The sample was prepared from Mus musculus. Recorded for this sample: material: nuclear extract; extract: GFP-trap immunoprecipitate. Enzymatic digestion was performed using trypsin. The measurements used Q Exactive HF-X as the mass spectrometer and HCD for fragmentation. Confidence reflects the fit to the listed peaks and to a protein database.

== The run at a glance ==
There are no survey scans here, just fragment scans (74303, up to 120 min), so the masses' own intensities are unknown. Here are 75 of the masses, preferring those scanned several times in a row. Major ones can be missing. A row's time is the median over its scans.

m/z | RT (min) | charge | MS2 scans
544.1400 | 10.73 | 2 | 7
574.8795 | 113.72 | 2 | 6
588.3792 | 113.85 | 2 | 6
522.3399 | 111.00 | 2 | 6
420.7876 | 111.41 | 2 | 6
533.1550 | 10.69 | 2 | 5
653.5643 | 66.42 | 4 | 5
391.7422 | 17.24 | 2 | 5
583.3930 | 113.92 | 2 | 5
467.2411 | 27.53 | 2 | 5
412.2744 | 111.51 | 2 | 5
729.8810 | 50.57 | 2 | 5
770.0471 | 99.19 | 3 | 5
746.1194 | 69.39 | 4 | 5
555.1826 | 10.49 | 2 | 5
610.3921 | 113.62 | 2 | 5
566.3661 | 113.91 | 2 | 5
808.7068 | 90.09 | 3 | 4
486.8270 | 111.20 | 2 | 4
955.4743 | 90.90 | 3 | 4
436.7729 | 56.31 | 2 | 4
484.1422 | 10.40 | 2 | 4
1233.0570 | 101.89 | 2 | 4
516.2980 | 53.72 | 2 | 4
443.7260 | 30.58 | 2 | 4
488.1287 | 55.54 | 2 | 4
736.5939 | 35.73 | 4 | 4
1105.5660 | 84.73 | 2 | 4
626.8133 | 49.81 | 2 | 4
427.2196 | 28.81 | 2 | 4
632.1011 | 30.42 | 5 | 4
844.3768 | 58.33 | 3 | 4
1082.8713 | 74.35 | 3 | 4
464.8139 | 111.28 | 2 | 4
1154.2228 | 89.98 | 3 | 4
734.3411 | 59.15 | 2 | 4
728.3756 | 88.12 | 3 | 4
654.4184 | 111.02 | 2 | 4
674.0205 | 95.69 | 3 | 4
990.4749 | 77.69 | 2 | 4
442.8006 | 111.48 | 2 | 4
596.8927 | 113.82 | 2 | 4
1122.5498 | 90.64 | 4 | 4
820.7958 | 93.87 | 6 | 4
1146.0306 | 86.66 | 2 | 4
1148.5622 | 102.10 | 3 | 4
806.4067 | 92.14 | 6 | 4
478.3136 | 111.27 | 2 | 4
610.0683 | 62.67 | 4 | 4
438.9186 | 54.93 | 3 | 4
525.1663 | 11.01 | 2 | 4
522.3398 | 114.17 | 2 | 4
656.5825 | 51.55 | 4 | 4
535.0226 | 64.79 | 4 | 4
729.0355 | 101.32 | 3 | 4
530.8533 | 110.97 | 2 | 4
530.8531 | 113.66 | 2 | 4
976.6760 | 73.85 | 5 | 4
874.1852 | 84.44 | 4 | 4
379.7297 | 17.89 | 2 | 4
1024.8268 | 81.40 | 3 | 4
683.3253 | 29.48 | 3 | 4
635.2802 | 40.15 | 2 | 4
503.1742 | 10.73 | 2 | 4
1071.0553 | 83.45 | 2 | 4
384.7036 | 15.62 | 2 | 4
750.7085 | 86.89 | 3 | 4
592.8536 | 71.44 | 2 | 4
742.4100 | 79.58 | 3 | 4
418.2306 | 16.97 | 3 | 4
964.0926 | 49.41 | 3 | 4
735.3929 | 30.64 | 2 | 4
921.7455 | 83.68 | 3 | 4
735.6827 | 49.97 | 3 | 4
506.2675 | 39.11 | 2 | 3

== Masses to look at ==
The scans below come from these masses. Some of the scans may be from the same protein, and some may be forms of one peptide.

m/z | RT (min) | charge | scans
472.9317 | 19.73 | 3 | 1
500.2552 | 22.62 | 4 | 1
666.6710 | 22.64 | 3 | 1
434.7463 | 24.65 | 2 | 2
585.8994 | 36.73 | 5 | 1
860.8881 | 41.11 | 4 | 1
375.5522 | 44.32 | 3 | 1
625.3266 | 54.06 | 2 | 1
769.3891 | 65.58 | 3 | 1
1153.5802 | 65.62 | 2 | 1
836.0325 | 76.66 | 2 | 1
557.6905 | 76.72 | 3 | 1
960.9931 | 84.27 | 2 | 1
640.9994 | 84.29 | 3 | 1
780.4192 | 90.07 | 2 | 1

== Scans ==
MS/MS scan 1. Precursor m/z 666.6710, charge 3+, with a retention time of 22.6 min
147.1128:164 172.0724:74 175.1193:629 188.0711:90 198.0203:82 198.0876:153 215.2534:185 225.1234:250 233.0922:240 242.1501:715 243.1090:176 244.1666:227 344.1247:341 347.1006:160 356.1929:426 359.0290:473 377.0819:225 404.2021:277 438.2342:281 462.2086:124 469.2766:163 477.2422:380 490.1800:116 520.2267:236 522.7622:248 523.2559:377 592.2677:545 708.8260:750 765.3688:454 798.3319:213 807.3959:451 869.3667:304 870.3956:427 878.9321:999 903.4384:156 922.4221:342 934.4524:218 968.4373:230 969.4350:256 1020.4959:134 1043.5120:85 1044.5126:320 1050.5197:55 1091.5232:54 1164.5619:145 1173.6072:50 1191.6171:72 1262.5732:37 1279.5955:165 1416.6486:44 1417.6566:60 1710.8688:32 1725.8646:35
Annotated peaks: y1+ at 175.1193 | y4+ at 477.2422 | y5+ at 592.2677 | y7+ at 807.3959 | y7++ at 404.2021 | y8+ at 922.4221 | y9+ at 1050.5197 | y10+ at 1164.5619 | y11+ at 1279.5955 | y12+ at 1416.6486 | y12++ at 708.8260 | y13++ at 765.3688 | y15++ at 878.9321 | b2+ at 242.1501 | b3+ at 356.1929 | b4+ at 469.2766 | b10+ at 1191.6171 | y16-NH3++ at 934.4524 | b2-NH3+ at 225.1234 | b10-H2O+ at 1173.6072 | b16-H2O++ at 903.4384 | int. QN at 243.1090 | y12+ iso1 at 1417.6566
Sequences that fit: {"LQNLLHDNKDSKDNTSR": "very strong"}
Protein: BRCA1-associated RING domain protein 1 (Bard1, O70445)

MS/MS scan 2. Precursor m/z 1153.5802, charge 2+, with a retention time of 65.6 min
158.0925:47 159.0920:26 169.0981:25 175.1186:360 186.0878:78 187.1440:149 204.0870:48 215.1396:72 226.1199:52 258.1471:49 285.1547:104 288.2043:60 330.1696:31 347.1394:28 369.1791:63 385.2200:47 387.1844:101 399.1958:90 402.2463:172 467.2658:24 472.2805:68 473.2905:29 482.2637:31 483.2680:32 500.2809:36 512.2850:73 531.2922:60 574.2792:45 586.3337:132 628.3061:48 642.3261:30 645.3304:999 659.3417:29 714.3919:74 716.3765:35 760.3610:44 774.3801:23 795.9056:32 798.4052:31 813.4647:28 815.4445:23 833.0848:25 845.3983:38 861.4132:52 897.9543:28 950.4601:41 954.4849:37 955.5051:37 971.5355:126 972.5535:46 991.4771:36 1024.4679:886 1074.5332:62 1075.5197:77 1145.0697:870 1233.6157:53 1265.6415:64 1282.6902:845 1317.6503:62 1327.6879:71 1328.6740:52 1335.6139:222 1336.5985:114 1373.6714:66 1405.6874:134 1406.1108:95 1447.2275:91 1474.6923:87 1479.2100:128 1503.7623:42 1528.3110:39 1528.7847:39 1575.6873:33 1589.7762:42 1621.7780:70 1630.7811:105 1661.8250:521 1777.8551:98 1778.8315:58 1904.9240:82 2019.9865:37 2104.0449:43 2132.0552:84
Annotated peaks: y1+ at 175.1186 | y2+ at 288.2043 | y3+ at 402.2463 | y4+ at 531.2922 | y5+ at 645.3304 | y6+ at 760.3610 | y7+ at 861.4132 | y8+ at 1024.4679 | y11+ at 1335.6139 | y13++ at 795.9056 | y15++ at 897.9543 | y16++ at 954.4849 | b2+ at 186.0878 | b3+ at 285.1547 | b4+ at 399.1958 | b5+ at 512.2850 | b6+ at 659.3417 | b7+ at 716.3765 | b8+ at 815.4445 | b9+ at 971.5355 | b12+ at 1282.6902 | b15+ at 1661.8250 | b17+ at 1904.9240 | b19+ at 2132.0552 | y3-NH3+ at 385.2200 | y5-NH3+ at 628.3061 | y12-NH3+ at 1474.6923 | y14-NH3+ at 1630.7811 | y15-NH3+ at 1777.8551 | y18-NH3+ at 2104.0449 | b6-NH3+ at 642.3261 | b8-NH3+ at 798.4052 | b12-NH3+ at 1265.6415 | b14-H2O+ at 1528.7847 | a2+ at 158.0925 | precursor-NH3++ at 1145.0697
Sequences that fit: {"NAVNIFGVRPVDYTDNENIR": "very strong"}
Protein: BRCA1-associated RING domain protein 1 (Bard1, O70445)

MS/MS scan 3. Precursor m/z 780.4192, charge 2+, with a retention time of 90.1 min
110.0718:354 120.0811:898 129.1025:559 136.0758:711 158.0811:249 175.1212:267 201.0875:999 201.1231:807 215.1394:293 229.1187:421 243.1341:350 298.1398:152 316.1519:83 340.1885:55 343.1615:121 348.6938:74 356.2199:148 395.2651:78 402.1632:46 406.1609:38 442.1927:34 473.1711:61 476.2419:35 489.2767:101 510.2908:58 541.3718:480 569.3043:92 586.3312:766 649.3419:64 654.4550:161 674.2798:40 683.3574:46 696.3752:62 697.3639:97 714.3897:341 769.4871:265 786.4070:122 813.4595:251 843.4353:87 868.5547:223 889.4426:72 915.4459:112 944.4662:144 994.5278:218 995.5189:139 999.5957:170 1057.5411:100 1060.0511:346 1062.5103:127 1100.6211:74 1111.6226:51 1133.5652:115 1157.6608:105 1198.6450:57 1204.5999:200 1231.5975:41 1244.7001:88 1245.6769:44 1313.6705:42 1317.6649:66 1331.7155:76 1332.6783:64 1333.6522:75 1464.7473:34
Annotated peaks: y5+ at 541.3718 | y6+ at 654.4550 | y7+ at 769.4871 | y8+ at 868.5547 | y9+ at 999.5957 | y10+ at 1100.6211 | y11+ at 1157.6608 | y12+ at 1244.7001 | y13+ at 1331.7155 | b2+ at 229.1187 | b3+ at 316.1519 | y1-H2O+ at 129.1025 | y14-NH3++ at 714.3897 | b3-H2O+ at 298.1398 | b5-H2O+ at 442.1927 | b7-H2O+ at 674.2798 | a2+ at 201.1231 | int. IPAL at 395.2651
Sequences that fit: {"DLSSGTMVDIPALIK": "very strong"}
Protein: Death-associated protein kinase 1 (Dapk1, Q80YE7)

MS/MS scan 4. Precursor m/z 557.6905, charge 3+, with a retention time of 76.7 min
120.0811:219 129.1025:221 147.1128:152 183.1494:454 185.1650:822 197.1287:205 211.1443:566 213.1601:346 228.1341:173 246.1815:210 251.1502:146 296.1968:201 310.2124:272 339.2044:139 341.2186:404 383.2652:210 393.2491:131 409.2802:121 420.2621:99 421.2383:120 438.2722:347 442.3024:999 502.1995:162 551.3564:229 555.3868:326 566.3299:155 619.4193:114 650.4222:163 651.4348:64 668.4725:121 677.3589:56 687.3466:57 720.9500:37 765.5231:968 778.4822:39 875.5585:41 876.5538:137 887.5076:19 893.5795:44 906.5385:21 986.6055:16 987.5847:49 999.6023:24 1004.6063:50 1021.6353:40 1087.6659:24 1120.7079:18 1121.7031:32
Annotated peaks: y1+ at 147.1128 | y2+ at 246.1815 | y4+ at 442.3024 | y5+ at 555.3868 | y6+ at 668.4725 | y7+ at 765.5231 | y7++ at 383.2652 | y8+ at 893.5795 | y9+ at 1021.6353 | y10+ at 1120.7079 | b2+ at 213.1601 | b3+ at 341.2186 | b4+ at 438.2722 | b5+ at 551.3564 | b6+ at 650.4222 | b7+ at 778.4822 | b8+ at 906.5385 | y1-H2O+ at 129.1025 | y8-NH3+ at 876.5538 | y9-NH3+ at 1004.6063 | b4-H2O+ at 420.2621 | a2+ at 185.1650 | int. PL-CO at 183.1494 | int. PV at 197.1287 | int. PL at 211.1443 | int. VQ at 228.1341 | int. PVV at 296.1968 | int. PLV at 310.2124 | int. IQP at 339.2044 | int. LPVV at 409.2802 | int. PLVQQ at 566.3299 | int. PILPVV at 619.4193
Sequences that fit: {"VIQPLVQQPILPVVK": "very strong"}
Protein: RNA-binding protein 26 (Rbm26, Q6NZN0)

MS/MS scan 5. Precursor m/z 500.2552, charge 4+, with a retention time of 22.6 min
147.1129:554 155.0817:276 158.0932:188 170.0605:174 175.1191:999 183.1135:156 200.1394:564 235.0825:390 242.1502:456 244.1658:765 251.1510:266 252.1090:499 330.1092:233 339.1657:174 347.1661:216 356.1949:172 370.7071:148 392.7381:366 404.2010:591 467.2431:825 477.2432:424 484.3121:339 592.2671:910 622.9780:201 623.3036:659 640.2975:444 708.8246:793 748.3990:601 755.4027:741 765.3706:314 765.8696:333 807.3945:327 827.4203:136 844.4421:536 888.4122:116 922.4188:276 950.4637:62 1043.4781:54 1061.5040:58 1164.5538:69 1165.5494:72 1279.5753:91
Same neutral mass as scan 1, at another charge and at about the same time. The peaks in common include scan 1's y5+, y7+, y7++, y8+, y10+, y11+, y12++ and y13++.
Annotated peaks: y1+ at 175.1191 | y4+ at 477.2432 | y5+ at 592.2671 | y7+ at 807.3945 | y7++ at 404.2010 | y8+ at 922.4188 | y10+ at 1164.5538 | y11+ at 1279.5753 | y11++ at 640.2975 | y12++ at 708.8246 | y13++ at 765.3706 | b2+ at 242.1502 | b3+ at 356.1949 | y1-NH3+ at 158.0932 | b3-NH3+ at 339.1657 | int. LH at 251.1510 | y13++ iso1 at 765.8696 | y10+ iso1 at 1165.5494
Sequences that fit: {"LQNLLHDNKDSKDNTSR": "very strong"}
Protein: BRCA1-associated RING domain protein 1 (Bard1, O70445)

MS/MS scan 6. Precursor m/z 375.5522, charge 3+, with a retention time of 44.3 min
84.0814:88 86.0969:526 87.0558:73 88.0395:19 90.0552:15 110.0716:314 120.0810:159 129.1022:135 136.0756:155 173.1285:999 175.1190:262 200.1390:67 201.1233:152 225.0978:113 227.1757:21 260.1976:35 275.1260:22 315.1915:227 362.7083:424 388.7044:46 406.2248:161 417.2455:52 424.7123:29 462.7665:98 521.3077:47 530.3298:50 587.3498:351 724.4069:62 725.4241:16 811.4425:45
Annotated peaks: y1+ at 175.1190 | y3+ at 417.2455 | y4+ at 530.3298 | y5+ at 587.3498 | y6+ at 724.4069 | y6++ at 362.7083 | y7+ at 811.4425 | y7++ at 406.2248 | y8++ at 462.7665 | b2+ at 201.1233 | a2+ at 173.1285 | int. SH at 225.0978 | int. LL at 227.1757 | imm L/I at 86.0969 | imm H at 110.0716
Sequences that fit: {"SLLSHGLLER": "very strong"}
Protein: RRM domain-containing protein (Hnrnpll, Q3UXJ3)

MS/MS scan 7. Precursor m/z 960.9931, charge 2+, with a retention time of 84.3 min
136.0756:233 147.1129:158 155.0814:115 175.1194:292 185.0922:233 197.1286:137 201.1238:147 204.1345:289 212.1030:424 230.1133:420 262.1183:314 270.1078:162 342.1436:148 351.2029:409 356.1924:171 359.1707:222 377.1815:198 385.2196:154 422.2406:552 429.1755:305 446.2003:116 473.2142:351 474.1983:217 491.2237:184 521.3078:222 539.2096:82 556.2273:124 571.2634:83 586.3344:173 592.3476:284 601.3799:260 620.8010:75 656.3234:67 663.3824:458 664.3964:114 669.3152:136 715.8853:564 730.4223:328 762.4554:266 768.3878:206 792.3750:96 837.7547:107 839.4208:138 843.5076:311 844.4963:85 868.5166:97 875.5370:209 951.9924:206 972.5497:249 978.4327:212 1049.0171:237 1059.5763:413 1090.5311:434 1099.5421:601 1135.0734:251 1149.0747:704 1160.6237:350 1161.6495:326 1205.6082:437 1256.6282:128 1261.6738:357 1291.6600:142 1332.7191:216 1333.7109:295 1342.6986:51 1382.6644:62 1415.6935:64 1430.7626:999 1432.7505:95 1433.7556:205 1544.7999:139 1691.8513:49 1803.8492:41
Annotated peaks: y1+ at 147.1129 | y2+ at 204.1345 | y3+ at 351.2029 | y4+ at 422.2406 | y5+ at 521.3078 | y6+ at 592.3476 | y7+ at 663.3824 | y8+ at 762.4554 | y9+ at 875.5370 | y14+ at 1333.7109 | y15+ at 1430.7626 | y15++ at 715.8853 | y16+ at 1544.7999 | b2+ at 230.1133 | b3+ at 377.1815 | b4+ at 491.2237 | b2-H2O+ at 212.1030 | b3-H2O+ at 359.1707 | b4-H2O+ at 473.2142 | b4-NH3+ at 474.1983 | b14-H2O+ at 1382.6644 | precursor-H2O++ at 951.9924 | int. PG at 155.0814 | int. FN at 262.1183 | int. PGD at 270.1078
Sequences that fit: {"QTFNPGDTNALVAAVAFGK": "very strong"}
Protein: Mediator of RNA polymerase II transcription subunit 8 (Med8, Q9D7W5)

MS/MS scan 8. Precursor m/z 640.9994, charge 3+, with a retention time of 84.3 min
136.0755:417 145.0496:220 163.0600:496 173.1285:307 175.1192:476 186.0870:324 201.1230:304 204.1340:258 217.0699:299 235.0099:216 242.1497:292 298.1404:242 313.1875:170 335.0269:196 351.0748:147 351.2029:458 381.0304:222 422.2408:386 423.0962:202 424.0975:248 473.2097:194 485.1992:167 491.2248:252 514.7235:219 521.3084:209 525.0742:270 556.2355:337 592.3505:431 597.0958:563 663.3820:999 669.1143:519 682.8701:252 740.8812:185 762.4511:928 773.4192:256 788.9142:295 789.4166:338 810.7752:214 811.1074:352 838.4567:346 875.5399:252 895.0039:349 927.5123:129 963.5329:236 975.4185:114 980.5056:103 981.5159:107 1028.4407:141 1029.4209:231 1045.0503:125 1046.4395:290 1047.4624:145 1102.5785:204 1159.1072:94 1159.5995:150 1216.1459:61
Same neutral mass as scan 7, at another charge and at about the same time. The peaks in common include scan 7's y2+, y3+, y4+, y5+, y6+, y7+, y8+ and y9+.
Annotated peaks: y2+ at 204.1340 | y3+ at 351.2029 | y4+ at 422.2408 | y5+ at 521.3084 | y6+ at 592.3505 | y7+ at 663.3820 | y8+ at 762.4511 | y9+ at 875.5399 | b4+ at 491.2248 | b9+ at 975.4185 | b4-H2O+ at 473.2097 | b10-H2O+ at 1028.4407 | b10-NH3+ at 1029.4209 | int. VAA at 242.1497 | int. AAVA at 313.1875 | int. PGDTN at 485.1992 | int. PGDTNA at 556.2355
Sequences that fit: {"QTFNPGDTNALVAAVAFGK": "very strong"}
Protein: Mediator of RNA polymerase II transcription subunit 8 (Med8, Q9D7W5)

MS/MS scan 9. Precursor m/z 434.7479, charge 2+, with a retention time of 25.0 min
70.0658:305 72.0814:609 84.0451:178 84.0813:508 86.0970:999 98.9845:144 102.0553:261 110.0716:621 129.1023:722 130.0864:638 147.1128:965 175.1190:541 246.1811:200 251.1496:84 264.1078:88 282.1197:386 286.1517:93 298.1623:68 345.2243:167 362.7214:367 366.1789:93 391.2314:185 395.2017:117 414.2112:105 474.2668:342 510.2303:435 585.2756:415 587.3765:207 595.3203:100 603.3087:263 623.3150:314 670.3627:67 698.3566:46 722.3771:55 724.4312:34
Annotated peaks: y1+ at 147.1128 | y2+ at 246.1811 | y5+ at 587.3765 | y6+ at 724.4312 | y6++ at 362.7214 | y7++ at 391.2314 | b3+ at 282.1197 | b4+ at 395.2017 | b5+ at 510.2303 | b6+ at 623.3150 | b7+ at 722.3771 | y1-H2O+ at 129.1023 | y1-NH3+ at 130.0864 | b3-H2O+ at 264.1078 | a6+ at 595.3203 | int. HI at 251.1496 | int. HID at 366.1789 | imm V at 72.0814 | imm K-NH3 at 84.0813 | imm L/I at 86.0970 | imm H at 110.0716
Sequences that fit: {"SGHIDIVK": "very strong"}
Protein: BRCA1-associated RING domain protein 1 (Bard1, O70445)
Likely also present: REQGNIEEAVR/3 at m/z 434.23, with y1+ at 175.1190 | b2+ at 286.1517 | y3+ at 345.2243 | b3+ at 414.2112 | y4+ at 474.2668 | b5+ at 585.2756 | y5+ at 603.3087 | b6+ at 698.3566

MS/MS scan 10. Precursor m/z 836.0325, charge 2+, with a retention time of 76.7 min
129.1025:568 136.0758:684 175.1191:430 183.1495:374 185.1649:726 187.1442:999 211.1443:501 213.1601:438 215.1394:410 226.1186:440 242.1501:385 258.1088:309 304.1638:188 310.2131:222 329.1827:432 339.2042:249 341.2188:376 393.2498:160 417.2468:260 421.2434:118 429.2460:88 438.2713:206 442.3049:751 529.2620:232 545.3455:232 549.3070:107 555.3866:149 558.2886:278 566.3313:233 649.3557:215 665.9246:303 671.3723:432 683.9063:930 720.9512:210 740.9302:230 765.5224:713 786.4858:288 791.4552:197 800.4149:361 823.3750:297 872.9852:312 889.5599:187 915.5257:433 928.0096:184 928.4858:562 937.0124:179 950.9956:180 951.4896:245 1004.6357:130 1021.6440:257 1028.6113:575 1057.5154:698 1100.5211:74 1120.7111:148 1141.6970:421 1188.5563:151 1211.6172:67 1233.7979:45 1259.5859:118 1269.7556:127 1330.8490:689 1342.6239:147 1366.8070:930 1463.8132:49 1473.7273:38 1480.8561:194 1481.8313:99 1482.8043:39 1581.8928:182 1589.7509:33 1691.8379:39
The same neutral mass as scan 4, in a different charge state and at about the same time. Shared peaks include that scan's b2+, b3+, b4+, y4+, y5+, y7+, y9+ and y10+.
Annotated peaks: y4+ at 442.3049 | y5+ at 555.3866 | y7+ at 765.5224 | y9+ at 1021.6440 | y10+ at 1120.7111 | y11+ at 1233.7979 | y12+ at 1330.8490 | y12++ at 665.9246 | b2+ at 213.1601 | b3+ at 341.2188 | b4+ at 438.2713 | y1-H2O+ at 129.1025 | b4-NH3+ at 421.2434 | a2+ at 185.1649 | int. PLV at 310.2131 | int. IQP at 339.2042 | int. PLVQQ at 566.3313
Sequences that fit: {"VIQPLVQQPILPVVK": "very strong"}
Protein: RNA-binding protein 26 (Rbm26, Q6NZN0)

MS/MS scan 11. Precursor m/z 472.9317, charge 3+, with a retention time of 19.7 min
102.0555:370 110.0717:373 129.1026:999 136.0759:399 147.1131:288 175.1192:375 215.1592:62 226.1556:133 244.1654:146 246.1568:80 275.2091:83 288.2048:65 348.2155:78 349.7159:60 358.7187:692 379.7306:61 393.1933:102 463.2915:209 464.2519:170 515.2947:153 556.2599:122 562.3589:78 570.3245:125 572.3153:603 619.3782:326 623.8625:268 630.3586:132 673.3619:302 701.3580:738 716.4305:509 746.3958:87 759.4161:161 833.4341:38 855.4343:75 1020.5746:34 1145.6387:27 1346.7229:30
Annotated peaks: y1+ at 147.1131 | y2+ at 275.2091 | y4+ at 463.2915 | y5+ at 562.3589 | y6+ at 619.3782 | y7+ at 716.4305 | y7++ at 358.7187 | b5+ at 515.2947 | b6+ at 572.3153 | b7+ at 701.3580 | b9+ at 855.4343 | y1-H2O+ at 129.1026 | y7-H2O++ at 349.7159 | a7+ at 673.3619 | int. PGVSTK at 570.3245 | imm E at 102.0555
Sequences that fit: {"RTIGSGEPGVSTKK": "very strong"}
Protein: RNA-binding protein 26 (Rbm26, Q6NZN0)

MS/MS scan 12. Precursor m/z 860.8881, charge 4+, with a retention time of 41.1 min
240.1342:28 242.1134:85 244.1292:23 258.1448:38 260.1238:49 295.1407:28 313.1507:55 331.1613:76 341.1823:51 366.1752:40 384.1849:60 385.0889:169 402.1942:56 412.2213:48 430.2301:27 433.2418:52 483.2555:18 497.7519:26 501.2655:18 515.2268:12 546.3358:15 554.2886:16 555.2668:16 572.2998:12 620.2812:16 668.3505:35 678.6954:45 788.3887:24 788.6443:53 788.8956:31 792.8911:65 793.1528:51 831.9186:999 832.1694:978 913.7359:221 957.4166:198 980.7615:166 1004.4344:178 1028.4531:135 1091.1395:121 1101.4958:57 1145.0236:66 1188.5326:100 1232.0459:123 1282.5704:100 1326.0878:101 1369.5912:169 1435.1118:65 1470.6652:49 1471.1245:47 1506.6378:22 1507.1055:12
Annotated peaks: none made
Sequences that fit: unknown

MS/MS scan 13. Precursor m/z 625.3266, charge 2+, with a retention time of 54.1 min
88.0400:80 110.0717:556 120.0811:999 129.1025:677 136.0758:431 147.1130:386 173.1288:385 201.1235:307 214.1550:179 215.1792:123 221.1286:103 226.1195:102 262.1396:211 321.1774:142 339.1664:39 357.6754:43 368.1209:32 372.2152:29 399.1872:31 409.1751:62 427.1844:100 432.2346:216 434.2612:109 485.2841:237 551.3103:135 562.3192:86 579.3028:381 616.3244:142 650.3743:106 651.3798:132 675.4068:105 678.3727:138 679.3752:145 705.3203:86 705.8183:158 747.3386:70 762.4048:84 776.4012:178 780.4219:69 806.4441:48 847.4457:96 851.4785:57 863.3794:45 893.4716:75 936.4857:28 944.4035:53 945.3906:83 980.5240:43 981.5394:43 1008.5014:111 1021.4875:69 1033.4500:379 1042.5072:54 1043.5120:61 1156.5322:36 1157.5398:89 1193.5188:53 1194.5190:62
Annotated peaks: y1+ at 147.1130 | y3+ at 321.1774 | y4+ at 434.2612 | y5+ at 562.3192 | y6+ at 675.4068 | y7+ at 806.4441 | y8+ at 893.4716 | y9+ at 1008.5014 | y1-H2O+ at 129.1025 | b3-H2O+ at 339.1664 | b4-NH3+ at 427.1844 | a2+ at 214.1550 | precursor-H2O++ at 616.3244 | imm D at 88.0400
Sequences that fit: {"QLDSMIQLSSK": "very strong"}
Protein: BRCA1-associated RING domain protein 1 (Bard1, O70445)

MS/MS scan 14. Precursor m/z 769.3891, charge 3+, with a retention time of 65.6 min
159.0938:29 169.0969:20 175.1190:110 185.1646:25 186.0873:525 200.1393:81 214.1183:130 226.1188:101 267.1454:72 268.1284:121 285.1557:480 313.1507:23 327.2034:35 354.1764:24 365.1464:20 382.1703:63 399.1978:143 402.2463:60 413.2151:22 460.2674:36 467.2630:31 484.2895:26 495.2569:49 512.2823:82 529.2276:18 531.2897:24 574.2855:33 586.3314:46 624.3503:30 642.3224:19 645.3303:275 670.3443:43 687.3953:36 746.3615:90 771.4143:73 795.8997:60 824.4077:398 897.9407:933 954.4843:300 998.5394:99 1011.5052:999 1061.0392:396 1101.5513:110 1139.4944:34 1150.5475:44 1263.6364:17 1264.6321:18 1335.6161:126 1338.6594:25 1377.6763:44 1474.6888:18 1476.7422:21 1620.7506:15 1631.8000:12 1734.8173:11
Same neutral mass as scan 2, at another charge and at about the same time. Recurring here: scan 2's y1+, y3+, y4+, y5+, y11+, y13++, y15++ and y16++.
Annotated peaks: y1+ at 175.1190 | y3+ at 402.2463 | y4+ at 531.2897 | y5+ at 645.3303 | y9+ at 1139.4944 | y11+ at 1335.6161 | y12++ at 746.3615 | y13++ at 795.8997 | y14++ at 824.4077 | y15++ at 897.9407 | y16++ at 954.4843 | y17++ at 1011.5052 | y18++ at 1061.0392 | b2+ at 186.0873 | b3+ at 285.1557 | b4+ at 399.1978 | b5+ at 512.2823 | y12-NH3+ at 1474.6888 | b3-H2O+ at 267.1454 | b3-NH3+ at 268.1284 | b4-NH3+ at 382.1703 | b5-NH3+ at 495.2569 | b6-NH3+ at 642.3224 | a5+ at 484.2895 | int. VN at 214.1183 | int. VNI at 327.2034 | int. FGVR at 460.2674
Sequences that fit: {"NAVNIFGVRPVDYTDNENIR": "very strong"}
Protein: BRCA1-associated RING domain protein 1 (Bard1, O70445)

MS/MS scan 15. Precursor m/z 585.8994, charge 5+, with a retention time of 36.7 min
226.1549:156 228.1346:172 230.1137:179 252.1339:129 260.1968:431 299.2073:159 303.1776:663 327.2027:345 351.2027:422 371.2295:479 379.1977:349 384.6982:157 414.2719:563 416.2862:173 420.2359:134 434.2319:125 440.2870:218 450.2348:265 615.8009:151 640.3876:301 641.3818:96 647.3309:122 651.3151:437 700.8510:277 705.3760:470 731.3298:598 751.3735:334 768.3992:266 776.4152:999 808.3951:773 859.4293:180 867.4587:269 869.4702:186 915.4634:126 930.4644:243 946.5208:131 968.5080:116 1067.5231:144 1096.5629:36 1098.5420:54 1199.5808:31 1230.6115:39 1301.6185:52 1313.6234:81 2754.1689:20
Annotated peaks: y2+ at 303.1776 | y6+ at 731.3298 | y7+ at 859.4293 | y8+ at 930.4644 | y9+ at 1067.5231 | y10++ at 615.8009 | y11+ at 1301.6185 | y11++ at 651.3151 | y12++ at 700.8510 | y13++ at 751.3735 | y14++ at 808.3951 | y16++ at 915.4634 | b2+ at 226.1549 | b7++ at 384.6982 | b8+ at 867.4587 | b8++ at 434.2319 | b9+ at 968.5080 | b10+ at 1096.5629 | int. IN at 228.1346 | int. TQ at 230.1137
Sequences that fit: {"KPKPDSDVTQTINTVAYHAKPESDQR": "very strong"}
Protein: BRCA1-associated RING domain protein 1 (Bard1, O70445)

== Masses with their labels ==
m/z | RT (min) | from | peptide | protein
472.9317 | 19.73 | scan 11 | RTIGSGEPGVSTKK | Rbm26
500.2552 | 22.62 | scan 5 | LQNLLHDNKDSKDNTSR | Bard1
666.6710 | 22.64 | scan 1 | LQNLLHDNKDSKDNTSR | Bard1
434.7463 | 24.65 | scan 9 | SGHIDIVK | Bard1
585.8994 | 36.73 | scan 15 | KPKPDSDVTQTINTVAYHAKPESDQR | Bard1
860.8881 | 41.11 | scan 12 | not assigned | -
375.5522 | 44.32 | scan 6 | SLLSHGLLER | Hnrnpll
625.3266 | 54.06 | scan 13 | QLDSMIQLSSK | Bard1
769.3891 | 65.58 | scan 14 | NAVNIFGVRPVDYTDNENIR | Bard1
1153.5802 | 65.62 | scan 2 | NAVNIFGVRPVDYTDNENIR | Bard1
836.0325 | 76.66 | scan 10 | VIQPLVQQPILPVVK | Rbm26
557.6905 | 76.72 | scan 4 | VIQPLVQQPILPVVK | Rbm26
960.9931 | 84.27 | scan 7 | QTFNPGDTNALVAAVAFGK | Med8
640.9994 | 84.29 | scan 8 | QTFNPGDTNALVAAVAFGK | Med8
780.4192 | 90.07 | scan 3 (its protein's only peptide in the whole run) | DLSSGTMVDIPALIK | Dapk1 (rests on one peptide)

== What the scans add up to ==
- Scans 1, 2, 5, 9, 13, 14 and 15: 5 peptides of BRCA1-associated RING domain protein 1 (Bard1, O70445). These scans cover residues 94-121, 492-499, 509-528 and 694-719 of its 765 residues.
- Scans 4, 10 and 11: 2 peptides of RNA-binding protein 26 (Rbm26, Q6NZN0). These scans cover residues 497-510 and 624-638 of its 1012 residues.